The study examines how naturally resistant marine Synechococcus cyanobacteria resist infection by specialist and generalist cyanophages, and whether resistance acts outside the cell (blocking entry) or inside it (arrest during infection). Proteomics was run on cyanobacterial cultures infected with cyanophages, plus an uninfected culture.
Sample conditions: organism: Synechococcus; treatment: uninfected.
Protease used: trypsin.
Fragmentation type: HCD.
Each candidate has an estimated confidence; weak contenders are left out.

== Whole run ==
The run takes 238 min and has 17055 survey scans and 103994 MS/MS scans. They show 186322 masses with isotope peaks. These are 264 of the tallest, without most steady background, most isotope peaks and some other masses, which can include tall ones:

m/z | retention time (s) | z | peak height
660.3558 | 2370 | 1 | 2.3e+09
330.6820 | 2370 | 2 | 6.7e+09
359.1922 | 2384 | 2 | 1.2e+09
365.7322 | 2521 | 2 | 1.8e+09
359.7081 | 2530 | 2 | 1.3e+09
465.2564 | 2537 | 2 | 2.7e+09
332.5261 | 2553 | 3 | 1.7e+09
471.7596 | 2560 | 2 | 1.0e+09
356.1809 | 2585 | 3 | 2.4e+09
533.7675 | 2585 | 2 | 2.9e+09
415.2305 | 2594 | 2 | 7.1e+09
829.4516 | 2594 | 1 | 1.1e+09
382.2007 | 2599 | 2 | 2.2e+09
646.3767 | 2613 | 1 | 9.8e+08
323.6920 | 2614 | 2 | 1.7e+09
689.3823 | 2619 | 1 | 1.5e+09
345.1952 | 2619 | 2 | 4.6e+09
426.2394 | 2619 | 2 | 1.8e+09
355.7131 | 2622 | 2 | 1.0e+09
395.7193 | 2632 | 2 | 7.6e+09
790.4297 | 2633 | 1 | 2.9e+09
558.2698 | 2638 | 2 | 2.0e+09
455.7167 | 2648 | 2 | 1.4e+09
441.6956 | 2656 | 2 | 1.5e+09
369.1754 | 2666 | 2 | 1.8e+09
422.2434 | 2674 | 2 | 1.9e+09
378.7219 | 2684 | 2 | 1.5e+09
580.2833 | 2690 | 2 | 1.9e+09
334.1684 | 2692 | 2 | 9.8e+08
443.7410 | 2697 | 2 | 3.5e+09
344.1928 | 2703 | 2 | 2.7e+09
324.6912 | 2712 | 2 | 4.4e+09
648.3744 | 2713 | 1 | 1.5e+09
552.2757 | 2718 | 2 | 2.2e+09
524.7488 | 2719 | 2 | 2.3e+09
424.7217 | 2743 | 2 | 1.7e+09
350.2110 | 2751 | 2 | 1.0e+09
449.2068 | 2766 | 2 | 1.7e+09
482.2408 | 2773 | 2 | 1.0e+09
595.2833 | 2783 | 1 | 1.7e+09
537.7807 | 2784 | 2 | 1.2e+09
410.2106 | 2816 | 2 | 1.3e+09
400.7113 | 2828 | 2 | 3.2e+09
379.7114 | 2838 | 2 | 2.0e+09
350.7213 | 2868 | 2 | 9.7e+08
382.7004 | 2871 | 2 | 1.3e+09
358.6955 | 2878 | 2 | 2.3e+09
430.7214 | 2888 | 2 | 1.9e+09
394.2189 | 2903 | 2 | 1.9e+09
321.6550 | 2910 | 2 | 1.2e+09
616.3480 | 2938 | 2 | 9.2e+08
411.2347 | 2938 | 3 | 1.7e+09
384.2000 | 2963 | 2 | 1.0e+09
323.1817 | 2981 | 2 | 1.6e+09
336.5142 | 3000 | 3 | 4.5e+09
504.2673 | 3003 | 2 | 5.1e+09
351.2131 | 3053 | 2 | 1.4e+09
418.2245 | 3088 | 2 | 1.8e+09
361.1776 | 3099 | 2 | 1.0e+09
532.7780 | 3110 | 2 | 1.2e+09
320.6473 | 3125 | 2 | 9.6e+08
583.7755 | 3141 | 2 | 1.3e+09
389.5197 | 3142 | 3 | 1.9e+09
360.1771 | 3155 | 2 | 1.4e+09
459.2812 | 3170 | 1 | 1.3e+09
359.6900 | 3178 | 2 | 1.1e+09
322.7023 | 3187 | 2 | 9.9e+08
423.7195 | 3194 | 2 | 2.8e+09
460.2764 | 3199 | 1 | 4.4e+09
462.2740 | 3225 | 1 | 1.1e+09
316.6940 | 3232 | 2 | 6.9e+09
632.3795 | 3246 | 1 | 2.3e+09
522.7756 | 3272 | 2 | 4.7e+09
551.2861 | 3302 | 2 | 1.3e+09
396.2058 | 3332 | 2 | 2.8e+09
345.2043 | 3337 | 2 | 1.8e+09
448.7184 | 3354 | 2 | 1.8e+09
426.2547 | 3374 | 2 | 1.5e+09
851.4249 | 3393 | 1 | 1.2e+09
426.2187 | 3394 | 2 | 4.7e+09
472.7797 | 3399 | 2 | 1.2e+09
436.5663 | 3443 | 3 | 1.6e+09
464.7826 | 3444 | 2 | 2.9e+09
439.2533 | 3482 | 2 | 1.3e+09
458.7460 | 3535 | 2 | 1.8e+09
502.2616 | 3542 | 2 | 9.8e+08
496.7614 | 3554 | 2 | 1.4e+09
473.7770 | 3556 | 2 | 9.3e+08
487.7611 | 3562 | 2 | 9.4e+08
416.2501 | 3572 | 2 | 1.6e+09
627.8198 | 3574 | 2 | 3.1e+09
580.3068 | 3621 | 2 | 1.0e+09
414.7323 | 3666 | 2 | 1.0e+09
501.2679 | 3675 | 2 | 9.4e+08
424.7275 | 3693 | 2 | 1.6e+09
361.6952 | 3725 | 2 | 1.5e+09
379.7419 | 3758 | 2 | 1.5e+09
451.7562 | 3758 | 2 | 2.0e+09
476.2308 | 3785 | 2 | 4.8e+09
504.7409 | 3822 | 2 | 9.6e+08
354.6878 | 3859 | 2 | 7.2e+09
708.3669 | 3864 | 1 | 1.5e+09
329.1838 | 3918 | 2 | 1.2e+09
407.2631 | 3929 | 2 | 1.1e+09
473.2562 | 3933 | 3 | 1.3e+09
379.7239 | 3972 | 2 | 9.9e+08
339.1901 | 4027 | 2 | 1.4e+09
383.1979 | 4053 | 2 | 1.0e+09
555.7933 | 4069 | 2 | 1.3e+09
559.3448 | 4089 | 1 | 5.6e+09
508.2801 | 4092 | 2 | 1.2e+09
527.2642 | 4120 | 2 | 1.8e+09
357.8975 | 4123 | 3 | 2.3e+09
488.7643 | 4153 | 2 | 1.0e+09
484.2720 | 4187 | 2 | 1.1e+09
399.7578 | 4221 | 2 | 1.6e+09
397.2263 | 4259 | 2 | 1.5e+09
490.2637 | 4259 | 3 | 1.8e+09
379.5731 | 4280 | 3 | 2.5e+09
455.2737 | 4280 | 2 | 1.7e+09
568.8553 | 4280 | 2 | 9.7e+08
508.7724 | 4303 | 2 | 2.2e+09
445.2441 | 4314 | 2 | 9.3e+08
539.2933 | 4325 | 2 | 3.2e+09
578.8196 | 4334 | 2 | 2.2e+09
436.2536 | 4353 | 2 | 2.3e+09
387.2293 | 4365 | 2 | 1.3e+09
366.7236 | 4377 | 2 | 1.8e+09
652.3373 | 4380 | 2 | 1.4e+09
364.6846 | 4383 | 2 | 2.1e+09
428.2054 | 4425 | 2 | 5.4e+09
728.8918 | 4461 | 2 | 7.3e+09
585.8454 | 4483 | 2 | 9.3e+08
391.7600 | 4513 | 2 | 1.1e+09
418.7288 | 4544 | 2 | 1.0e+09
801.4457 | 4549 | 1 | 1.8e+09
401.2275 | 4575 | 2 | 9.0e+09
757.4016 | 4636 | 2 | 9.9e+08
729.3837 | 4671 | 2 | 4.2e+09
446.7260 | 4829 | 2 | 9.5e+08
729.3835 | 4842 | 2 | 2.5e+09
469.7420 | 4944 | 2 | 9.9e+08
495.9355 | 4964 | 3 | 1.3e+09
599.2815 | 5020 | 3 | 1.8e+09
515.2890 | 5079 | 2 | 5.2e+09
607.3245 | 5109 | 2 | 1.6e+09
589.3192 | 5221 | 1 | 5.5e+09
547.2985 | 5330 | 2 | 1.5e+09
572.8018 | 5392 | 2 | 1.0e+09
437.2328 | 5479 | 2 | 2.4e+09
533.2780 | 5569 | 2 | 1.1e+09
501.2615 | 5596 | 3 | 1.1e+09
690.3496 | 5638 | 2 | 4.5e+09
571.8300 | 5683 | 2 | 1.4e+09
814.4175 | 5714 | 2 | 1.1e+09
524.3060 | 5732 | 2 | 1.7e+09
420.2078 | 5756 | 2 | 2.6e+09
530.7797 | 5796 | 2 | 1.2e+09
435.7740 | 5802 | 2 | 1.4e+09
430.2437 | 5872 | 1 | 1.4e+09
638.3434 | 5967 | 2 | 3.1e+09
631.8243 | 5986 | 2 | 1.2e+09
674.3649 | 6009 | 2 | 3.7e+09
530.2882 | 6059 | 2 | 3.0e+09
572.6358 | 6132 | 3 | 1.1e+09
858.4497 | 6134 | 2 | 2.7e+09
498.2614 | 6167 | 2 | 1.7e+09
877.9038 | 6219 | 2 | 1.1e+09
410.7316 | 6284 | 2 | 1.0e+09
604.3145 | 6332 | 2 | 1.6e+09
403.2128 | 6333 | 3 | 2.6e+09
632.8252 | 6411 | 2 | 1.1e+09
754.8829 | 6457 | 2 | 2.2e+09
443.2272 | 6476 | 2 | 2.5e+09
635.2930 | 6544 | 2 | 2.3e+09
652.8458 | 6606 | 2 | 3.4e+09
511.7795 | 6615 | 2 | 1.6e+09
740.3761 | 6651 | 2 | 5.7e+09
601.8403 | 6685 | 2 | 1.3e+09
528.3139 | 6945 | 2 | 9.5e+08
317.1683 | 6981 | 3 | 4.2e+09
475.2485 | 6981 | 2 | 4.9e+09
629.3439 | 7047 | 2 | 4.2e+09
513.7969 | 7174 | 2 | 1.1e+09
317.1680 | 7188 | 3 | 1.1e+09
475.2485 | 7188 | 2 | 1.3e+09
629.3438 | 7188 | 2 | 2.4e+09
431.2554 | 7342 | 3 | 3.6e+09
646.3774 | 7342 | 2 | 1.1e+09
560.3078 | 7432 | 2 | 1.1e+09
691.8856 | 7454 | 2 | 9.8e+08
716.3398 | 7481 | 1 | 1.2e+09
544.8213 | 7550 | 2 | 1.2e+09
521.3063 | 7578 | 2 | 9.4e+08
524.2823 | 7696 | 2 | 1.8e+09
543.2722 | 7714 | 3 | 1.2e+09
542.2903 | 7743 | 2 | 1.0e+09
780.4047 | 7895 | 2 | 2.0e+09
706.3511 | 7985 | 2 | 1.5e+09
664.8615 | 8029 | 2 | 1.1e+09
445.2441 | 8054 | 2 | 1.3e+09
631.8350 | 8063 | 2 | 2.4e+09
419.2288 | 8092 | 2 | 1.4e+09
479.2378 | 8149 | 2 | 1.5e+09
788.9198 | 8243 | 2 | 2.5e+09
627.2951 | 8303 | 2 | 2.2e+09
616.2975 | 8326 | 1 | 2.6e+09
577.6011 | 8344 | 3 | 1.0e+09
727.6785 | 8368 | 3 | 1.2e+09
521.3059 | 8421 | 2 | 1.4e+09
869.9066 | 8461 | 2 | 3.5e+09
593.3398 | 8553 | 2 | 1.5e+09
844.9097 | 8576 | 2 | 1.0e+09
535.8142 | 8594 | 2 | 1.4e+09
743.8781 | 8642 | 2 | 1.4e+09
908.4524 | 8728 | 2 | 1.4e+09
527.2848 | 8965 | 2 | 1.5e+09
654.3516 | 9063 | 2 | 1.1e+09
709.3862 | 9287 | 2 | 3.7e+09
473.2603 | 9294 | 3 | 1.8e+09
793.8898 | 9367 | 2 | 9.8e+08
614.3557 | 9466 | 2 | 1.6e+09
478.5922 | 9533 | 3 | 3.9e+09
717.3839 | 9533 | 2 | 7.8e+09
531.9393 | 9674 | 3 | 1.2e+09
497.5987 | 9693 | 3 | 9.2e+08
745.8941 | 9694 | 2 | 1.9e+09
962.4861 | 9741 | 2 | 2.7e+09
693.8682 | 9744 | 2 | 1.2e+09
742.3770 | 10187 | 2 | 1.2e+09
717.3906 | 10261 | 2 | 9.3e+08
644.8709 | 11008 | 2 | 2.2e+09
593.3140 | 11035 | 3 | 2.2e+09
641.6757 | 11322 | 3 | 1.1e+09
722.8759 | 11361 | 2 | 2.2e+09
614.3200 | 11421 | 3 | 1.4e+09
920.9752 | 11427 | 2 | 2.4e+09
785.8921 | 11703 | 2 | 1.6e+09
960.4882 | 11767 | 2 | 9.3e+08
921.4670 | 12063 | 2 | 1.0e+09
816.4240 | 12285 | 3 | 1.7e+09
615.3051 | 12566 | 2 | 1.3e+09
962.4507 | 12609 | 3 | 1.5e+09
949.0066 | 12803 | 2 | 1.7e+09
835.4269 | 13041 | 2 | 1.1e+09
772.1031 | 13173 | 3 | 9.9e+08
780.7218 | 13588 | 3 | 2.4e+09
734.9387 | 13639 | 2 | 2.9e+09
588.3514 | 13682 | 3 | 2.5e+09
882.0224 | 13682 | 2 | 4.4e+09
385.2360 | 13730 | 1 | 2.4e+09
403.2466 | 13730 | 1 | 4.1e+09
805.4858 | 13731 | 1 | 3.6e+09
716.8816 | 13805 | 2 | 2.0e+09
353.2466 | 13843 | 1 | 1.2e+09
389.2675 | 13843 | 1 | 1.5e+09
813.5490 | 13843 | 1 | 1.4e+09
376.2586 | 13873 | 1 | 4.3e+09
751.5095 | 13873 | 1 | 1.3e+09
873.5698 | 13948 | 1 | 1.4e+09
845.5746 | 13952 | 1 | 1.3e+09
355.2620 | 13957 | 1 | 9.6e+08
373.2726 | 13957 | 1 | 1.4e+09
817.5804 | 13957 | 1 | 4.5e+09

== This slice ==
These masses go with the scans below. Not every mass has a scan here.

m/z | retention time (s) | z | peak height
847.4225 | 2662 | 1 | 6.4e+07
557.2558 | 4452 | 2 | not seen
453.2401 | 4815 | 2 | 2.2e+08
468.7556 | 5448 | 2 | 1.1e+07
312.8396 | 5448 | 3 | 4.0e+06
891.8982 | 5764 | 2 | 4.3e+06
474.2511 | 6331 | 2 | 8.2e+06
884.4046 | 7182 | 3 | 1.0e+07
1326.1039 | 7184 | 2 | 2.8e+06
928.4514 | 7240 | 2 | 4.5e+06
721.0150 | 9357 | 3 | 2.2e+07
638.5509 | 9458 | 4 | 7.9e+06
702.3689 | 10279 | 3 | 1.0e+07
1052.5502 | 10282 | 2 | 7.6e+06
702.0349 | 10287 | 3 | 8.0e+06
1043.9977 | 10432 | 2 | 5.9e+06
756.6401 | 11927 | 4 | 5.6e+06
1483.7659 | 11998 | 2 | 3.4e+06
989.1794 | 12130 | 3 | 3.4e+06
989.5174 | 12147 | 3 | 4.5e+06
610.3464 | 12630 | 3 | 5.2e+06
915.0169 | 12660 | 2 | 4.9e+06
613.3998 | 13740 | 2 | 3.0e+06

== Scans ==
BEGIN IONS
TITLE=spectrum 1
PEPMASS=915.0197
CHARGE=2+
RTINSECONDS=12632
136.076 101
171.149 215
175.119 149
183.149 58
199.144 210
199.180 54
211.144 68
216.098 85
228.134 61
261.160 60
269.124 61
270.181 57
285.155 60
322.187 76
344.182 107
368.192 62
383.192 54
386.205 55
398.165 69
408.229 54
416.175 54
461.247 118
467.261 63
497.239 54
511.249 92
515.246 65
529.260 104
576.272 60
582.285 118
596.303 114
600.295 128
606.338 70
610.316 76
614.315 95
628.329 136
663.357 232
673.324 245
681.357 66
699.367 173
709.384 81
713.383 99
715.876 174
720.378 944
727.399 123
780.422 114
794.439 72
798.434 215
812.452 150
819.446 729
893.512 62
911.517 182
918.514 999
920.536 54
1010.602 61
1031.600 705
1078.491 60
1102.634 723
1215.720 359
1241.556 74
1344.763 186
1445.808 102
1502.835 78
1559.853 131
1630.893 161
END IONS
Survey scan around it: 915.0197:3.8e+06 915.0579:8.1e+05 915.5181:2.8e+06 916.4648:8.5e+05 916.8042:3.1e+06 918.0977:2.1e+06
Leading candidate: VVAGGTELAIVVGGGNIFR
Certainty: 0.99
Fragment ions: 171.149 a2, 175.119 y1, 199.144 b2, 216.098 int. GGT, 228.134 int. NI, 261.160 int. IF, 270.181 b3, 285.155 int. GNI, 322.187 y2, 344.182 int. TEL, 467.261 b6-H2O, 596.303 b7-H2O, 606.338 y5, 614.315 b7, 663.357 y6, 709.384 b8-H2O, 720.378 y7, 727.399 b8, 798.434 b9, 819.446 y8, 893.512 b10-H2O, 911.517 b10, 918.514 y9, 1031.600 y10, 1102.634 y11, 1215.720 y12, 1344.763 y13, 1445.808 y14, 1502.835 y15, 1559.853 y16, 1630.893 y17

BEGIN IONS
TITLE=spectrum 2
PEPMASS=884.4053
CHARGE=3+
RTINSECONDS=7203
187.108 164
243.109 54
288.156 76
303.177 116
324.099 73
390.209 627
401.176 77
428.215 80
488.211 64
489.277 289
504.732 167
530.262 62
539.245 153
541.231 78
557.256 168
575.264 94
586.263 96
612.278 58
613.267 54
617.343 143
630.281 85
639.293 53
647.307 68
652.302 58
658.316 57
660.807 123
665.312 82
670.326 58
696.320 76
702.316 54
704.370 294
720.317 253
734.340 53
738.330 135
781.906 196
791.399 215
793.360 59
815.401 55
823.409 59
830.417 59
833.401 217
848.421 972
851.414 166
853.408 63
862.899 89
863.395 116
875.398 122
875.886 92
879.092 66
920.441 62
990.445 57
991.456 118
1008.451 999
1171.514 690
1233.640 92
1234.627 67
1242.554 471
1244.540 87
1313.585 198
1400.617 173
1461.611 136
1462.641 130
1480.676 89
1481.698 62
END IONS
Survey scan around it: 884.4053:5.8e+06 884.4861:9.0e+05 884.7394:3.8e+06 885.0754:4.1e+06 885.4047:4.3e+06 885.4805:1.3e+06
Leading candidate: SVTGTEYISANQSAAYC(+57.02)GSSQVSQR
Certainty: 0.99
Fragment ions: 187.108 b2, 243.109 int. NQ, 288.156 b3, 303.177 y2, 324.099 int. YC(+57.02), 390.209 y3, 401.176 int. SANQ, 428.215 b5-H2O, 489.277 y4, 504.732 y9(2+), 557.256 b6-H2O, 575.264 b6, 586.263 y10(2+), 613.267 y11-NH3(2+), 617.343 y5, 704.370 y6, 720.317 b7-H2O, 738.330 b7, 791.399 y7, 830.417 y8-H2O, 833.401 b8-H2O, 848.421 y8, 851.414 b8, 920.441 b9-H2O, 990.445 y9-H2O, 1008.451 y9, 1171.514 y10, 1242.554 y11, 1313.585 y12, 1400.617 y13, 1480.676 b15

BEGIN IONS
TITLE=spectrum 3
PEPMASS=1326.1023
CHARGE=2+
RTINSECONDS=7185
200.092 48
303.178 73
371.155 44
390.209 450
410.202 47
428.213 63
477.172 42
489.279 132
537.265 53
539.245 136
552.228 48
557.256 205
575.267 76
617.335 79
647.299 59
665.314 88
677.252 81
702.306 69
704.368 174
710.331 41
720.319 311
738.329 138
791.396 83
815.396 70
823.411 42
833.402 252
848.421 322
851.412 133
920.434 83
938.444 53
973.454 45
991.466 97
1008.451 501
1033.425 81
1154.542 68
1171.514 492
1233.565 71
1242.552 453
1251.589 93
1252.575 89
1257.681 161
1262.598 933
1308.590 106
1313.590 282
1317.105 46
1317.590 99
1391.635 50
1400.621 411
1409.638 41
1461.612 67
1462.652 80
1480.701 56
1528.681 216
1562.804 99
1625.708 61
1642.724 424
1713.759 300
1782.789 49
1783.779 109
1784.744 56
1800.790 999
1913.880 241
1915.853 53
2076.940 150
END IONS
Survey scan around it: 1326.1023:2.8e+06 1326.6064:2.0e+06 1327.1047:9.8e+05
Same neutral mass as scan 2, in a different charge state and at about the same time. Shared peaks include that scan's y6, y7, y8, y9, y10, y11, y12 and y13.
Leading candidate: SVTGTEYISANQSAAYC(+57.02)GSSQVSQR
Certainty: 0.99
Fragment ions: 303.178 y2, 390.209 y3, 428.213 b5-H2O, 489.279 y4, 557.256 b6-H2O, 575.267 b6, 617.335 y5, 704.368 y6, 710.331 a7, 720.319 b7-H2O, 738.329 b7, 791.396 y7, 833.402 b8-H2O, 848.421 y8, 851.412 b8, 920.434 b9-H2O, 938.444 b9, 991.466 b10-H2O, 1008.451 y9, 1171.514 y10, 1233.565 b12-H2O, 1242.552 y11, 1251.589 b12, 1313.590 y12, 1317.105 prec-H2O(2+), 1317.590 prec-NH3(2+), 1391.635 b14-H2O, 1400.621 y13, 1480.701 b15, 1528.681 y14, 1625.708 y15-NH3, 1642.724 y15, 1713.759 y16, 1782.789 y17-H2O, 1783.779 y17-NH3, 1800.790 y17, 1913.880 y18, 2076.940 y19

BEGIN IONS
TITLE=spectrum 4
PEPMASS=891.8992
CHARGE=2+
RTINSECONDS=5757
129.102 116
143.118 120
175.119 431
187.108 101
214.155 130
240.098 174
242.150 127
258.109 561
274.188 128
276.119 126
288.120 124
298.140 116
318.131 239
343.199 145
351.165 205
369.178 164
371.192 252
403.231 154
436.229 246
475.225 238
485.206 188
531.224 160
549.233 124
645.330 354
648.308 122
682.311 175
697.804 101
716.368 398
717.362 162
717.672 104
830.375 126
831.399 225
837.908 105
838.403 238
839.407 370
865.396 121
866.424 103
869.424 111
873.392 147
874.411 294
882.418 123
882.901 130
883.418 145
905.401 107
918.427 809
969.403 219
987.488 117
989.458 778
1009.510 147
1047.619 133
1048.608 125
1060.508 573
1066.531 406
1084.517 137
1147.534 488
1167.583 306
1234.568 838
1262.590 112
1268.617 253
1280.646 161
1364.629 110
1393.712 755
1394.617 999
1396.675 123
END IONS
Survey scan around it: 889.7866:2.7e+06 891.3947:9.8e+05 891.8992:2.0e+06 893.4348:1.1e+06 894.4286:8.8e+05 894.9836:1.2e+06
Leading candidate: TSSIC(+57.02)SSAASDAGLNADR
Certainty: 0.99
Fragment ions: 175.119 y1, 242.150 int. AGL, 258.109 b3-H2O, 276.119 b3, 371.192 b4-H2O, 475.225 y4, 531.224 b5-H2O, 549.233 b5, 645.330 y6, 697.804 y14(2+), 716.368 y7, 831.399 y8, 882.901 prec-H2O(2+), 918.427 y9, 989.458 y10, 1060.508 y11, 1147.534 y12, 1234.568 y13

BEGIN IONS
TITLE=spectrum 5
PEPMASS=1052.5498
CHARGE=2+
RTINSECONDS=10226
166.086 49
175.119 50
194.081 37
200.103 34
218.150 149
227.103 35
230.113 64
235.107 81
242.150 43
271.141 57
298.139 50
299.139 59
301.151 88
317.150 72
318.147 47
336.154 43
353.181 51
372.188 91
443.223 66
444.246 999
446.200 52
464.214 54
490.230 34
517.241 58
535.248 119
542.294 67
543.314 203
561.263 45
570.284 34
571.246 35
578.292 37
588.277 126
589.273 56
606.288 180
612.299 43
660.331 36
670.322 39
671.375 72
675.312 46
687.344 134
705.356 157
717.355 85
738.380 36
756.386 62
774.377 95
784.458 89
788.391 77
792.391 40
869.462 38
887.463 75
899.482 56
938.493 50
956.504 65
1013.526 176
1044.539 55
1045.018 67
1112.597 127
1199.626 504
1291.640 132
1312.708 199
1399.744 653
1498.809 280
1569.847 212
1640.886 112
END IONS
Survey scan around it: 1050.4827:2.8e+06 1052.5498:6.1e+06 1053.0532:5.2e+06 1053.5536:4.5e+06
Leading candidate: YATQAAVSISVNDLQVPEAK
Certainty: 0.99
Fragment ions: 200.103 int. QA, 218.150 y2, 227.103 int. PE, 230.113 int. TQ, 235.107 b2, 242.150 int. LQ, 271.141 int. QAA, 298.139 int. PEA, 301.151 int. ATQ, 318.147 b3-H2O, 336.154 b3, 372.188 int. ATQA, 444.246 y4, 446.200 b4-H2O, 464.214 b4, 517.241 b5-H2O, 535.248 b5, 543.314 y5, 578.292 a6, 588.277 b6-H2O, 606.288 b6, 671.375 y6, 687.344 b7-H2O, 705.356 b7, 774.377 b8-H2O, 784.458 y7, 792.391 b8, 887.463 b9-H2O, 899.482 y8, 1013.526 y9, 1112.597 y10, 1199.626 y11, 1312.708 y12, 1399.744 y13, 1498.809 y14, 1569.847 y15, 1640.886 y16

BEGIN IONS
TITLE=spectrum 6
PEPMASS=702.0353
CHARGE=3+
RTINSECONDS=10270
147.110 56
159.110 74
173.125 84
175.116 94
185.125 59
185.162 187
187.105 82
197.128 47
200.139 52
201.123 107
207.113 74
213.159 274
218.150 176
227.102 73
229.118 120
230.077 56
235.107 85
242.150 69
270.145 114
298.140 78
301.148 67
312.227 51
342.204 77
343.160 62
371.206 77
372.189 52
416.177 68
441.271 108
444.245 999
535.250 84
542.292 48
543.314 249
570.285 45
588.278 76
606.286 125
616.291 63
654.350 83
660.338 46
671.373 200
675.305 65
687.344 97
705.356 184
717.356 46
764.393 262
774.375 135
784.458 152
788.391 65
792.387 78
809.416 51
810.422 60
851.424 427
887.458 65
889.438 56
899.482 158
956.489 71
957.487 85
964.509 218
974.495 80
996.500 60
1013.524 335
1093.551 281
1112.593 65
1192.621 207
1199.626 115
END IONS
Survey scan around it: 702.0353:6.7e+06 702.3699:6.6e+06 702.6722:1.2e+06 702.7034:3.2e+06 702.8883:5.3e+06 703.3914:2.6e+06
Same neutral mass as scan 5, in a different charge state. The peaks in common include that scan's y4, y5, y6, y7, y8, y9, y10 and y11.
Leading candidate: YATQAAVSISVNDLQVPEAK
Certainty: 0.99
Fragment ions: 197.128 int. VP, 200.139 y2-H2O, 201.123 y2-NH3, 207.113 a2, 218.150 y2, 227.102 int. PE, 229.118 int. DL, 230.077 int. ND, 235.107 b2, 242.150 int. LQ, 298.140 int. PEA, 301.148 int. ATQ, 343.160 int. NDL, 372.189 int. ATQA, 416.177 int. SVND, 444.245 y4, 535.250 b5, 543.314 y5, 588.278 b6-H2O, 606.286 b6, 654.350 y6-NH3, 671.373 y6, 687.344 b7-H2O, 705.356 b7, 764.393 a8, 774.375 b8-H2O, 784.458 y7, 792.387 b8, 887.458 b9-H2O, 899.482 y8, 974.495 b10-H2O, 996.500 y9-NH3, 1013.524 y9, 1112.593 y10, 1199.626 y11

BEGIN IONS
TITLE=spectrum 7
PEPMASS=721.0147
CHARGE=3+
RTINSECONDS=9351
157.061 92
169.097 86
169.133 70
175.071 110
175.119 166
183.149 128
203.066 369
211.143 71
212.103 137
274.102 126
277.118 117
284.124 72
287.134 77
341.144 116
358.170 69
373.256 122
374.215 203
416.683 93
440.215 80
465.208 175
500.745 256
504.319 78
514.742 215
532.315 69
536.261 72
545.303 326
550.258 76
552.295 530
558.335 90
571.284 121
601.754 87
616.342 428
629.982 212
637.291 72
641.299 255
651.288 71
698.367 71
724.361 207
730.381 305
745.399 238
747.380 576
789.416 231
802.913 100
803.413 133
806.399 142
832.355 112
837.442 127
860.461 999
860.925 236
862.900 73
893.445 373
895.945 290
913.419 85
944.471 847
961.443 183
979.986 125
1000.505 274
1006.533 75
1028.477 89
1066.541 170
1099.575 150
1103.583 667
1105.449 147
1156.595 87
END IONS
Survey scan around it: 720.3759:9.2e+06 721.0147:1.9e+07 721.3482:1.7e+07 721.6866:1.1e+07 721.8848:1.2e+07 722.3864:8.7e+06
Leading candidate: SDAPADDYRNPVLMAGDVVR
Certainty: 0.99
Fragment ions: 169.097 int. AP, 175.071 a2, 175.119 y1, 203.066 b2, 212.103 int. NP, 274.102 b3, 284.124 int. DAP, 373.256 y3, 545.303 y5, 601.754 b11(2+), 616.342 y6, 629.982 y17(3+), 651.288 b12(2+), 745.399 y13(2+), 747.380 y7, 802.913 y14(2+), 803.413 y14(2+) iso1, 860.461 y8, 895.945 y16(2+), 944.471 y17(2+), 979.986 y18(2+), 1105.449 b10
Further peaks fit a co-eluting peptide: EPIPLYGDGLNVR, 2+, precursor 721.88. Ions: 558.335 y5, 730.381 y7, 893.445 y8, 1006.533 y9, 1103.583 y10

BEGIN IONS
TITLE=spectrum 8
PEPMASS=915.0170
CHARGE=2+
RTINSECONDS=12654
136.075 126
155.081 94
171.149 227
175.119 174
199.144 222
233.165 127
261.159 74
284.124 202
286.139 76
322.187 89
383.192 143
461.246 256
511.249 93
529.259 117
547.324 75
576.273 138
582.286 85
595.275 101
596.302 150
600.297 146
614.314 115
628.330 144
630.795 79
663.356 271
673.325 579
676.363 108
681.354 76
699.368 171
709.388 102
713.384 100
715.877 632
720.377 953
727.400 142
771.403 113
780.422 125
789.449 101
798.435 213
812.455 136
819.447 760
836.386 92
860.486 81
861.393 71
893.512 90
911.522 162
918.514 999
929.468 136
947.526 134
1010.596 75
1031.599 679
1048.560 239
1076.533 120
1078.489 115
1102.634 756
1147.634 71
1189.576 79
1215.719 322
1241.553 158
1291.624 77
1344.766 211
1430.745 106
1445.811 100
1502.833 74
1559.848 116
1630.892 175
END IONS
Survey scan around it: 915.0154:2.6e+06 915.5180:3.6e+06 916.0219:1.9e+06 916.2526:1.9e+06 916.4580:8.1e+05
The same precursor as scan 1 and at about the same time. Recurring here: scan 1's y10, y11, y12, y13, y14, y15, y16 and y17.
Leading candidate: VVAGGTELAIVVGGGNIFR
Certainty: 0.99
Fragment ions: 171.149 a2, 175.119 y1, 199.144 b2, 233.165 int. IF-CO, 261.159 int. IF, 322.187 y2, 596.302 b7-H2O, 614.314 b7, 663.356 y6, 709.388 b8-H2O, 720.377 y7, 727.400 b8, 798.435 b9, 819.447 y8, 893.512 b10-H2O, 911.522 b10, 918.514 y9, 1010.596 b11, 1031.599 y10, 1102.634 y11, 1215.719 y12, 1344.766 y13, 1445.811 y14, 1502.833 y15, 1559.848 y16, 1630.892 y17

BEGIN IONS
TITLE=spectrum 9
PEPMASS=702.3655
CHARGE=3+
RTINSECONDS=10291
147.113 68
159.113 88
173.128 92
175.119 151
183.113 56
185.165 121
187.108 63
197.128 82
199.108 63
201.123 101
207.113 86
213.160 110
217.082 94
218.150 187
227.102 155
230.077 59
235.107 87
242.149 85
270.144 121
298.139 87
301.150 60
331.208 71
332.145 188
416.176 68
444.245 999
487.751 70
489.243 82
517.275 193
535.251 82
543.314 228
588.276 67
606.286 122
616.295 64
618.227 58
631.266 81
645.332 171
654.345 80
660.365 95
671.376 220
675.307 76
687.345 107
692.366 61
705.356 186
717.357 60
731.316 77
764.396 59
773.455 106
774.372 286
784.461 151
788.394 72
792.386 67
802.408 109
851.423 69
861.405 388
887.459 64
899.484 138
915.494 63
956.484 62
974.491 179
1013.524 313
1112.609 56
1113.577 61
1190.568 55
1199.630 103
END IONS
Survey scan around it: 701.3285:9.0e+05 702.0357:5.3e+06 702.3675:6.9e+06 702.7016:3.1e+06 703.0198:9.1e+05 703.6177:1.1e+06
Leading candidate: YATQAAVSISVNDLQVPEAK as its M+1 isotope
Certainty: 0.90
Fragment ions: 147.113 y1, 159.113 int. VS-CO, 187.108 int. VS, 197.128 int. VP, 199.108 int. PE-CO, 201.123 y2-NH3, 207.113 a2, 218.150 y2, 227.102 int. PE, 230.077 int. ND, 235.107 b2, 242.149 int. LQ, 298.139 int. PEA, 301.150 int. ATQ, 416.176 int. SVND, 444.245 y4, 535.251 b5, 543.314 y5, 588.276 b6-H2O, 606.286 b6, 654.345 y6-NH3, 671.376 y6, 687.345 b7-H2O, 705.356 b7, 764.396 a8, 774.372 b8-H2O, 784.461 y7, 792.386 b8, 887.459 b9-H2O, 899.484 y8, 974.491 b10-H2O, 1013.524 y9, 1199.630 y11

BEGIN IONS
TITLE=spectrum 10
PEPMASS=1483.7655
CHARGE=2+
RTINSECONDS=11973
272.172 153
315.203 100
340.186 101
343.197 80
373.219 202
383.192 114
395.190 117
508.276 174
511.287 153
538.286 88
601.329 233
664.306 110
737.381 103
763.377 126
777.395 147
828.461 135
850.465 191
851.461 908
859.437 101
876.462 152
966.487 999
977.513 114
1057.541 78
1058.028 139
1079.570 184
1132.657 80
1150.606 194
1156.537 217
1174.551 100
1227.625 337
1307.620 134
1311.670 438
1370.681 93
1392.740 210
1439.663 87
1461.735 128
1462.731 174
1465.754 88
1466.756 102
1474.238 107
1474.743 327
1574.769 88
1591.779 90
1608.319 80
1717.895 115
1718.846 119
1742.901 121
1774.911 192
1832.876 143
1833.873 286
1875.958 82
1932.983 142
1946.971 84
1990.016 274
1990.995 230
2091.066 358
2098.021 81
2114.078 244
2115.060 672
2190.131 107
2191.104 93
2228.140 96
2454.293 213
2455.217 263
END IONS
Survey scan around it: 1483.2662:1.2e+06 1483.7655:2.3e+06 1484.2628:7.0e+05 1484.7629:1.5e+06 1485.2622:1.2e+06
Leading candidate: LINYC(+57.02)LVTGGTGPLDELAIN(+0.98)GQKEVYK
Certainty: 0.99
Fragment ions: 383.192 int. GPLD, 538.286 y4, 664.306 b5, 777.395 b6, 851.461 y7, 859.437 y15(2+), 876.462 b7, 966.487 y8, 977.513 b8, 1079.570 y9, 1150.606 y10, 1370.681 y25(2+), 1392.740 y12, 1474.743 prec-H2O(2+), 1574.769 b15, 1717.895 y15, 1774.911 y16, 1875.958 y17, 1932.983 y18, 1990.016 y19, 2091.066 y20, 2098.021 b20-H2O, 2190.131 y21

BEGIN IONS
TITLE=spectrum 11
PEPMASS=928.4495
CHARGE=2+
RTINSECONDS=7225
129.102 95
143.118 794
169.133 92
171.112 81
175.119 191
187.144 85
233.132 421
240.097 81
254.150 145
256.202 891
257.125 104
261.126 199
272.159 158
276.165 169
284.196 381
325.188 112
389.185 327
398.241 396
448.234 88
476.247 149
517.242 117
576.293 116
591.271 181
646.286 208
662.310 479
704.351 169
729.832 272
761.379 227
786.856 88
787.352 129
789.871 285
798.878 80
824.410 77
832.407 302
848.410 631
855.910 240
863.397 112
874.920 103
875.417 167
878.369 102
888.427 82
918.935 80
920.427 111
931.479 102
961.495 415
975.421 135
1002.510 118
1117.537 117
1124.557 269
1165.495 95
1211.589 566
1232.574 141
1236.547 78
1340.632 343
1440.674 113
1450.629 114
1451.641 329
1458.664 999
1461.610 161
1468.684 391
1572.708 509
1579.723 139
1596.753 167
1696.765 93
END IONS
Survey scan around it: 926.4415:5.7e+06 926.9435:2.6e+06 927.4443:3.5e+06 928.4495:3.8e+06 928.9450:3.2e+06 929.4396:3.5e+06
Leading candidate: (+57.02)-LLNPEDDAVQQQC(+57.02)LR
Certainty: 0.90
Fragment ions: 143.118 a1, 171.112 b1, 175.119 y1, 256.202 a2, 284.196 b2, 325.188 int. LNP, 398.241 b3, 448.234 y3, 576.293 y4, 704.351 y5, 729.832 y12(2+), 786.856 y13(2+), 787.352 y13(2+) iso1, 832.407 y6, 931.479 y7, 1002.510 y8, 1117.537 y9, 1232.574 y10, 1458.664 y12, 1572.708 y13

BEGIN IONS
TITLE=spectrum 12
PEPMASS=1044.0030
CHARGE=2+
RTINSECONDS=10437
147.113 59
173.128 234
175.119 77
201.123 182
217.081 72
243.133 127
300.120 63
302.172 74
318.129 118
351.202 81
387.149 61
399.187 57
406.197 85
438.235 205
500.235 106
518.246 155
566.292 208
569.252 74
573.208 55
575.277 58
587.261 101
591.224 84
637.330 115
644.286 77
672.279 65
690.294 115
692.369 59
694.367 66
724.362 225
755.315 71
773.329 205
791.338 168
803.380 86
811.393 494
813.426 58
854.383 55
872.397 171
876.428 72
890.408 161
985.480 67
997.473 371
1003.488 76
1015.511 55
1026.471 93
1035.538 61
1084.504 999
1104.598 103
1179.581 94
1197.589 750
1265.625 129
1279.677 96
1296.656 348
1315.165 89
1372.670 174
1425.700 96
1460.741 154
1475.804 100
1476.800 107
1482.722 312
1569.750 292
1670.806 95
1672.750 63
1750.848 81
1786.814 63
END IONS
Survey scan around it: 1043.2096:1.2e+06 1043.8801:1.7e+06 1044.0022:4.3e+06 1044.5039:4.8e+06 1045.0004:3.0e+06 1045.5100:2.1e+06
Leading candidate: SITDTSGEVISWSSAGASGFK
Certainty: 0.99
Fragment ions: 147.113 y1, 173.128 a2, 201.123 b2, 217.081 int. TD, 300.120 int. TDT-H2O, 302.172 b3, 318.129 int. TDT, 351.202 y3, 399.187 b4-H2O, 438.235 y4, 500.235 b5-H2O, 518.246 b5, 566.292 y6, 587.261 b6-H2O, 637.330 y7, 644.286 b7-H2O, 724.362 y8, 773.329 b8-H2O, 791.338 b8, 811.393 y9, 872.397 b9-H2O, 890.408 b9, 985.480 b10-H2O, 997.473 y10, 1003.488 b10, 1084.504 y11, 1179.581 y12-H2O, 1197.589 y12, 1296.656 y13, 1425.700 y14, 1482.722 y15, 1569.750 y16, 1670.806 y17

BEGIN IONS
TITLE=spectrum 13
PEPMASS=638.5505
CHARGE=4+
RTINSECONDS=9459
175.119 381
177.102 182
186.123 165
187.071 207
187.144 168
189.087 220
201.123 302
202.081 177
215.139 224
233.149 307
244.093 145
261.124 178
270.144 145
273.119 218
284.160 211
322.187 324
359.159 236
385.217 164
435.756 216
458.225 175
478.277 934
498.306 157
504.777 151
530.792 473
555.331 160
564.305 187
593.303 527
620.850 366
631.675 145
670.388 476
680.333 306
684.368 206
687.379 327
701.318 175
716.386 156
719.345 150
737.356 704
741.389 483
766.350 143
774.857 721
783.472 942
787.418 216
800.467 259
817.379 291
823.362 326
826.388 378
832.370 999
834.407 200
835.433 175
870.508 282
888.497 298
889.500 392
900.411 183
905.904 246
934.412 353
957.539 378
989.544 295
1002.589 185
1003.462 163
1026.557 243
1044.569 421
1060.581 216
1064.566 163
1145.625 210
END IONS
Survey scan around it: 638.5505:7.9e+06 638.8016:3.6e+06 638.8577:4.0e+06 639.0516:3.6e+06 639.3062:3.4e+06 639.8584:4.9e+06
Leading candidate: (+57.02)-KAQLGEGFDFDRETYGSDGVFR
Certainty: 0.55
Also possible: K(+57.02)AQLGEGFDFDRETYGSDGVFR 0.35
Fragment ions (first sequence): 175.119 y1, 186.123 b1, 187.071 int. GE, 244.093 int. GEG, 322.187 y2, 359.159 int. SDGV, 385.217 b3, 478.277 y4, 498.306 b4, 593.303 y5, 680.333 y6, 684.368 b6, 701.318 y12(2+), 719.345 y7-H2O, 737.356 y7, 741.389 b7, 766.350 y13-NH3(2+), 774.857 y13(2+), 817.379 b14-H2O(2+), 823.362 y14-H2O(2+), 826.388 b14(2+), 832.370 y14(2+), 905.904 y15(2+), 934.412 y16(2+)

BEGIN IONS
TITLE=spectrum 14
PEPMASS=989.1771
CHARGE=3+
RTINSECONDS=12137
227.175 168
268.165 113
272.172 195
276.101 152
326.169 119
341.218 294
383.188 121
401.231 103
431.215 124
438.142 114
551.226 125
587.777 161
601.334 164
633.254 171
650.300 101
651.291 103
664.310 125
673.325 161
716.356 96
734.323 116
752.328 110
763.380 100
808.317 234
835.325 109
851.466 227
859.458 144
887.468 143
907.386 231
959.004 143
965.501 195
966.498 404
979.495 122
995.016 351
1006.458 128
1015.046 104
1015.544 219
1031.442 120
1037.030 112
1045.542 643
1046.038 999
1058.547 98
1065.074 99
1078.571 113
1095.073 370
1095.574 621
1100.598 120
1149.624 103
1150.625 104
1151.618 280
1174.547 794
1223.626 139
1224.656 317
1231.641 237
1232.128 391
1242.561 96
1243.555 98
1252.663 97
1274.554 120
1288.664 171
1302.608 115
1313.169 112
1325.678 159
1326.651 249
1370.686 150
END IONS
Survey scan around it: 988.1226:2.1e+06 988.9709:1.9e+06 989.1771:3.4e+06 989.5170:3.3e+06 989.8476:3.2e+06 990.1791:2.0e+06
Compared with scan 10, the neutral mass is about 1.01 Da lighter. The peaks in common include that scan's b5 and y7. Moved by the same mass: that scan's y8 to 965.501, y10 to 1149.624.
Leading candidate: LINYC(+57.02)LVTGGTGPLDELAINGQKEVYK
Certainty: 0.90
Fragment ions: 227.175 b2, 268.165 int. GPL, 326.169 int. PLD, 341.218 b3, 438.142 int. NYC(+57.02), 551.226 int. INYC(+57.02), 664.310 b5, 851.466 y7, 887.468 y16(2+), 965.501 y8, 966.498 y18(2+), 995.016 y19(2+), 1037.030 y20-NH3(2+), 1045.542 y20(2+), 1046.038 y20(2+) iso1, 1095.073 y21(2+), 1095.574 y21(2+) iso1, 1149.624 y10, 1150.625 y10 iso1, 1151.618 y22(2+), 1231.641 y23(2+), 1313.169 y24(2+)

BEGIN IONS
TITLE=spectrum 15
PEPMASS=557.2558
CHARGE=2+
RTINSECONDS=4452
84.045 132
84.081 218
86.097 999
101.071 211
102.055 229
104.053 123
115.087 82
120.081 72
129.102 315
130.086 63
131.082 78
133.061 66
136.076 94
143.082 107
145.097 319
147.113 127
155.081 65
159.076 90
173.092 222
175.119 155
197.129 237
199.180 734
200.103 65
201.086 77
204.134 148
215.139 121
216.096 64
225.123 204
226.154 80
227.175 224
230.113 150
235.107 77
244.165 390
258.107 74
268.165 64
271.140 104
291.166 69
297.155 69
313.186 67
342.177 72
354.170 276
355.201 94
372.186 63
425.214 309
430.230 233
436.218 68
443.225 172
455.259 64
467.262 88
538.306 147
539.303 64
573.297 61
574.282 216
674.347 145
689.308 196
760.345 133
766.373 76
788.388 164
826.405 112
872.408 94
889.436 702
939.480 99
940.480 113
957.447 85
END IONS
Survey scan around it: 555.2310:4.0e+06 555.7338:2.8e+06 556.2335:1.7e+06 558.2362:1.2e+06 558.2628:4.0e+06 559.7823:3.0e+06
Leading candidate: (-17.03)-QLEADGSPEGK
Certainty: 0.99
Fragment ions: 84.045 a1, 84.081 immonium K-NH3, 86.097 immonium L/I, 101.071 immonium Q, 102.055 immonium E, 129.102 y1-H2O, 130.086 y1-NH3, 147.113 y1, 197.129 a2, 204.134 y2, 225.123 b2, 354.170 b3, 430.230 y4, 574.282 y6, 689.308 y7, 760.345 y8

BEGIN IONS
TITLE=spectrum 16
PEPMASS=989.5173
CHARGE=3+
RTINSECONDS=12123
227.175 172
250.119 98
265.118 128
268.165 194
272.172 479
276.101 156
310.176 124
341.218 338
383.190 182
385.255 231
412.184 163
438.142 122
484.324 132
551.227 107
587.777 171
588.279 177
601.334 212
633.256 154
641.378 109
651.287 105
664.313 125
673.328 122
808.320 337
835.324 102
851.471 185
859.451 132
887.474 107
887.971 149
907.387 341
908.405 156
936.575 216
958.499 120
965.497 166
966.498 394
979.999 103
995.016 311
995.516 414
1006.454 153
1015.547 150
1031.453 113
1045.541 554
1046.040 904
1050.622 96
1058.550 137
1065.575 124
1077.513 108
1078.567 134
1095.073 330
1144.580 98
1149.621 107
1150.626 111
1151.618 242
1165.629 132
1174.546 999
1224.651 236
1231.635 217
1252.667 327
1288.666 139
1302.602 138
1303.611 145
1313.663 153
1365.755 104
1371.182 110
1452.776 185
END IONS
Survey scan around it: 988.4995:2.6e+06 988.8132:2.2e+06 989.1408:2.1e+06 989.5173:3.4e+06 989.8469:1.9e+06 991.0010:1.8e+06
Leading candidate: LINYC(+57.02)LVTGGTGPLDELAINGQKEVYK as its M+1 isotope
Certainty: 0.99
Fragment ions: 227.175 b2, 268.165 int. GPL, 310.176 y2, 341.218 b3, 383.190 int. GPLD, 438.142 int. NYC(+57.02), 551.227 int. INYC(+57.02), 664.313 b5, 851.471 y7, 887.474 y16(2+), 887.971 y16(2+) iso1, 965.497 y8, 966.498 y18(2+), 995.016 y19(2+), 995.516 y19(2+) iso1, 1045.541 y20(2+), 1046.040 y20(2+) iso1, 1095.073 y21(2+), 1149.621 y10, 1150.626 y10 iso1, 1151.618 y22(2+), 1231.635 y23(2+)

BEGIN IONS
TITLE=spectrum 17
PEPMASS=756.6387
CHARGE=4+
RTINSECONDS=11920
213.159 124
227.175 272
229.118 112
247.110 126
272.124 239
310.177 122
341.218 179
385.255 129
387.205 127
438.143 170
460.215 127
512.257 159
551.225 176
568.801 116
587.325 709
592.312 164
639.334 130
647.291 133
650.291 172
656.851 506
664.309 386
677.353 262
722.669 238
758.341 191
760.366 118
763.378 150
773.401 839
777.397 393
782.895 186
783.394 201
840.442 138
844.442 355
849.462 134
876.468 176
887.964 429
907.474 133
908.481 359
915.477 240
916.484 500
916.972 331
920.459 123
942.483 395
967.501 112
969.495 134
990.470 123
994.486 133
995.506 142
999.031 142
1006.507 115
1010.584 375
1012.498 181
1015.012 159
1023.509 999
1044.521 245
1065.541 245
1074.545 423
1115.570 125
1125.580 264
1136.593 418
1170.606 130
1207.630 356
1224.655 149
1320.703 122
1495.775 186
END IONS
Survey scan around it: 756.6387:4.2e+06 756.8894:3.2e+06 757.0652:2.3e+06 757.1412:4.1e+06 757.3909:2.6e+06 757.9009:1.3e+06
Against scan 14, this peptide measures about 58.02 Da heavier. The peaks in common include scan 14's b2, b3 and b5. Moved by the same mass, divided by the ion's charge: scan 14's y8 to 1023.509, y10 to 1207.630, y18(2+) to 995.506, y20(2+) to 1074.545.
Leading candidate: LINYC(+57.02)LVTGGTGPLDELAINGQK(+58.01)EVYK
Certainty: 0.65
Also possible: none of these 0.35
Fragment ions: 213.159 int. LV, 227.175 b2, 229.118 int. LD, 310.177 y2, 341.218 b3, 438.143 int. NYC(+57.02), 512.257 y8(2+), 551.225 int. INYC(+57.02), 568.801 y9(2+), 592.312 y15(3+), 639.334 int. PLDELA, 647.291 b5-NH3, 664.309 b5, 760.366 b6-NH3, 777.397 b6, 782.895 y13(2+), 783.394 y13(2+) iso1, 876.468 b7, 887.964 y15(2+), 907.474 y16-H2O(2+), 995.506 y18(2+), 1015.012 y19-H2O(2+), 1023.509 y8, 1065.541 y20-H2O(2+), 1074.545 y20(2+), 1115.570 y21-NH3(2+), 1136.593 y9, 1207.630 y10, 1320.703 y11

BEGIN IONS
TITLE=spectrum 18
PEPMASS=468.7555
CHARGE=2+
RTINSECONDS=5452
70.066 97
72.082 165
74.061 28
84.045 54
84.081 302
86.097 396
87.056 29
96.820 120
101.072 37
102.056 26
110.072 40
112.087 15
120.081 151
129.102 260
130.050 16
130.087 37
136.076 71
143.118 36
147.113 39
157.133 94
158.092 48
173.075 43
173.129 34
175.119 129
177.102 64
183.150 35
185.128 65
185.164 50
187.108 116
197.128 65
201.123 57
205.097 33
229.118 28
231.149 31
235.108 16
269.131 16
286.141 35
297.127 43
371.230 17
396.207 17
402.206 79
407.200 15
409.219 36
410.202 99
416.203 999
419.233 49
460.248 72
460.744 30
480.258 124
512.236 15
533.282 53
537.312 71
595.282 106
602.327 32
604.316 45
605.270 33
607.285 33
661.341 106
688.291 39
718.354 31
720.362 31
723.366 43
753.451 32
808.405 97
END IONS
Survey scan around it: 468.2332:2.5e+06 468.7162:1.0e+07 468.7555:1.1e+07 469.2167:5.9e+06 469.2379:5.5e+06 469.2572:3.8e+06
Leading candidate: KFQNPFR
Certainty: 0.90
Fragment ions: 70.066 immonium P, 84.045 immonium Q-NH3, 84.081 immonium K-NH3, 87.056 immonium N, 101.072 immonium Q, 112.087 immonium R-NH3, 120.081 immonium F, 158.092 y1-NH3, 175.119 y1, 533.282 y4, 661.341 y5, 808.405 y6

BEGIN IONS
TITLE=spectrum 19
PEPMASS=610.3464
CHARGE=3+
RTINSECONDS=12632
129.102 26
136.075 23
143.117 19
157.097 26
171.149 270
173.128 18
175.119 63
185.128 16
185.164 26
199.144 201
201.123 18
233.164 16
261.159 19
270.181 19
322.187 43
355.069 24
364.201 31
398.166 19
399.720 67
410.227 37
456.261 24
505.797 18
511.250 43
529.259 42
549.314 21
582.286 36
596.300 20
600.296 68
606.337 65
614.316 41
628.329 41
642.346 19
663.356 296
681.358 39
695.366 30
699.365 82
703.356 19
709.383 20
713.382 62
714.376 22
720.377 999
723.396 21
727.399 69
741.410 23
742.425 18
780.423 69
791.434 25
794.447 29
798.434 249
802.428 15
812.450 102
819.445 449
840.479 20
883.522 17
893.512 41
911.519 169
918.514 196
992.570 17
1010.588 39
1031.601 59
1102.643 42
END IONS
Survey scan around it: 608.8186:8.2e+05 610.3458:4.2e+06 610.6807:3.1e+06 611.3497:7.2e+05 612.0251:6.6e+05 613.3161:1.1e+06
The same neutral mass as scan 8, at another charge and at about the same time. Recurring here: that scan's y1, y2, y6, y7, y8, y9, y10 and y11.
Leading candidate: VVAGGTELAIVVGGGNIFR
Certainty: 0.99
Fragment ions: 129.102 int. VG-CO, 157.097 int. VG, 171.149 a2, 175.119 y1, 185.128 int. LA, 199.144 b2, 233.164 int. IF-CO, 261.159 int. IF, 270.181 b3, 322.187 y2, 410.227 y8(2+), 549.314 y4, 596.300 b7-H2O, 606.337 y5, 614.316 b7, 663.356 y6, 703.356 y7-NH3, 709.383 b8-H2O, 720.377 y7, 727.399 b8, 780.423 y16(2+), 798.434 b9, 819.445 y8, 883.522 a10, 893.512 b10-H2O, 911.519 b10, 918.514 y9, 992.570 b11-H2O, 1010.588 b11, 1031.601 y10, 1102.643 y11

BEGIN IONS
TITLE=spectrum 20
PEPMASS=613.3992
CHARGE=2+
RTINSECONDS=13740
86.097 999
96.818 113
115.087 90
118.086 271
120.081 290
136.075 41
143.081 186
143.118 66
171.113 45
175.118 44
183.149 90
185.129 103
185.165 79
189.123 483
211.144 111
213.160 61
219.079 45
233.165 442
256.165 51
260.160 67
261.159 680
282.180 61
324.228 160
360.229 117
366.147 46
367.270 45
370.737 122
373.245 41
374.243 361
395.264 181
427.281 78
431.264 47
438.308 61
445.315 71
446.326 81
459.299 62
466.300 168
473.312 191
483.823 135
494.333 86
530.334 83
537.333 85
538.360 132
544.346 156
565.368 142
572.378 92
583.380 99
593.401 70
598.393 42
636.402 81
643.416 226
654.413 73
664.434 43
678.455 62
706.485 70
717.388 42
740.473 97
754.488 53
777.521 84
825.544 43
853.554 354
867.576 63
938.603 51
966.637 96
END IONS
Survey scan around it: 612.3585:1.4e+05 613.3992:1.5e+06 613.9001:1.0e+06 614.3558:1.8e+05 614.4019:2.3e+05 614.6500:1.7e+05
Leading candidate: LFLVVAPILAAV
Certainty: 0.99
Fragment ions: 86.097 immonium L/I, 115.087 int. AA-CO, 118.086 y1, 120.081 immonium F, 143.081 int. AA, 171.113 y2-H2O, 183.149 int. PI-CO, 185.129 int. LA, 185.165 int. LV-CO, 189.123 y2, 211.144 int. PI, 213.160 int. LV, 233.165 a2, 256.165 int. LAA, 260.160 y3, 261.159 b2, 282.180 int. API, 324.228 int. PIL, 360.229 int. FLV, 373.245 y4, 374.243 b3, 395.264 int. APIL, 445.315 a4, 459.299 int. FLVV, 466.300 int. PILAA, 473.312 b4, 572.378 b5, 583.380 y6, 643.416 b6, 654.413 y7, 740.473 b7, 853.554 b8, 966.637 b9

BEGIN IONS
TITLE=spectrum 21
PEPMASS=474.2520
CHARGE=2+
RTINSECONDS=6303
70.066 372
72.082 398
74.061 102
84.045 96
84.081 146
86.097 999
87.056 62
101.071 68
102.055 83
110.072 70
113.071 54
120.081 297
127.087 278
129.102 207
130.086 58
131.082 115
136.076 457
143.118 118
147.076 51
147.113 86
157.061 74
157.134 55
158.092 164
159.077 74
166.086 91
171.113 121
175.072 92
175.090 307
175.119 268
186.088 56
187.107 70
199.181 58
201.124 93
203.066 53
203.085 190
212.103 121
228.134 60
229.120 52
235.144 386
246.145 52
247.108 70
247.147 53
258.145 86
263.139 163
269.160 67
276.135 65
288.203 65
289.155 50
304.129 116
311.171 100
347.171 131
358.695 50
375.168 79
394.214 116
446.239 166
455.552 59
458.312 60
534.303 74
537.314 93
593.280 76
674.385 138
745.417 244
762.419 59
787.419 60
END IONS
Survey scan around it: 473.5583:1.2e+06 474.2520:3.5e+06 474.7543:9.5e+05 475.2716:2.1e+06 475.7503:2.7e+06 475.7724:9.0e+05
Leading candidate: AMASELLGR
Certainty: 0.95
Fragment ions: 84.045 immonium E-H2O, 86.097 immonium L/I, 102.055 immonium E, 158.092 y1-NH3, 175.090 a2, 175.119 y1, 203.085 b2, 458.312 y4, 674.385 y6, 745.417 y7

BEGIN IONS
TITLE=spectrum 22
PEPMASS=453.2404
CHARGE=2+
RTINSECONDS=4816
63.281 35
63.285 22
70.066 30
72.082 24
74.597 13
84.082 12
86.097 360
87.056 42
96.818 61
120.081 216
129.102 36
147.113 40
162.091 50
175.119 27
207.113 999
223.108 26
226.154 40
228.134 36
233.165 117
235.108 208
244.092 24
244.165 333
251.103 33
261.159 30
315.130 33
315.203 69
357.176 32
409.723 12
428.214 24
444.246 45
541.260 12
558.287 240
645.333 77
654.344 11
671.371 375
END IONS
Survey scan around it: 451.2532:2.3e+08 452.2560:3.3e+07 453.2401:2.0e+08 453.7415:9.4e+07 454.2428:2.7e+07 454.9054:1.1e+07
Leading candidate: SFINEAPK
Certainty: 0.99
Fragment ions: 70.066 immonium P, 84.082 immonium K-NH3, 86.097 immonium L/I, 87.056 immonium N, 120.081 immonium F, 129.102 y1-H2O, 147.113 y1, 207.113 a2, 226.154 y2-H2O, 228.134 int. IN, 233.165 int. FI-CO, 235.108 b2, 244.092 int. NE, 244.165 y2, 261.159 int. FI, 315.130 int. NEA, 315.203 y3, 357.176 int. INE, 409.723 y7(2+), 428.214 int. INEA, 444.246 y4, 541.260 y5-NH3, 558.287 y5, 654.344 y6-NH3, 671.371 y6

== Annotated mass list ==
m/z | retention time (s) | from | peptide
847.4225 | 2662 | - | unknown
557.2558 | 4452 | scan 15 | (-17.03)-QLEADGSPEGK
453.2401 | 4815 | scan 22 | SFINEAPK
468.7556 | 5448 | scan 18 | KFQNPFR
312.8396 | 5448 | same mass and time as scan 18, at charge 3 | KFQNPFR
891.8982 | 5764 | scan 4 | TSSIC(+57.02)SSAASDAGLNADR
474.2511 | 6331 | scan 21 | AMASELLGR
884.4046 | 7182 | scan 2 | SVTGTEYISANQSAAYC(+57.02)GSSQVSQR
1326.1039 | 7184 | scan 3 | SVTGTEYISANQSAAYC(+57.02)GSSQVSQR
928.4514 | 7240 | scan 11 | (+57.02)-LLNPEDDAVQQQC(+57.02)LR
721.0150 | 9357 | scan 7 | SDAPADDYRNPVLMAGDVVR
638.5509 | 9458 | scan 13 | (+57.02)-KAQLGEGFDFDRETYGSDGVFR (site uncertain)
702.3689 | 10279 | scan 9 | YATQAAVSISVNDLQVPEAK as its M+1 isotope
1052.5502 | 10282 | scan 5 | YATQAAVSISVNDLQVPEAK
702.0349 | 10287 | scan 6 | YATQAAVSISVNDLQVPEAK
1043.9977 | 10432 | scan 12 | SITDTSGEVISWSSAGASGFK
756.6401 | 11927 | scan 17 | LINYC(+57.02)LVTGGTGPLDELAINGQK(+58.01)EVYK (uncertain)
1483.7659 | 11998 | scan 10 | LINYC(+57.02)LVTGGTGPLDELAIN(+0.98)GQKEVYK
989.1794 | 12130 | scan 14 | LINYC(+57.02)LVTGGTGPLDELAINGQKEVYK
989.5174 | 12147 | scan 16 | LINYC(+57.02)LVTGGTGPLDELAINGQKEVYK as its M+1 isotope
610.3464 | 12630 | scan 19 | VVAGGTELAIVVGGGNIFR
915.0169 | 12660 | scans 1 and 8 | VVAGGTELAIVVGGGNIFR
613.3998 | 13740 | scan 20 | LFLVVAPILAAV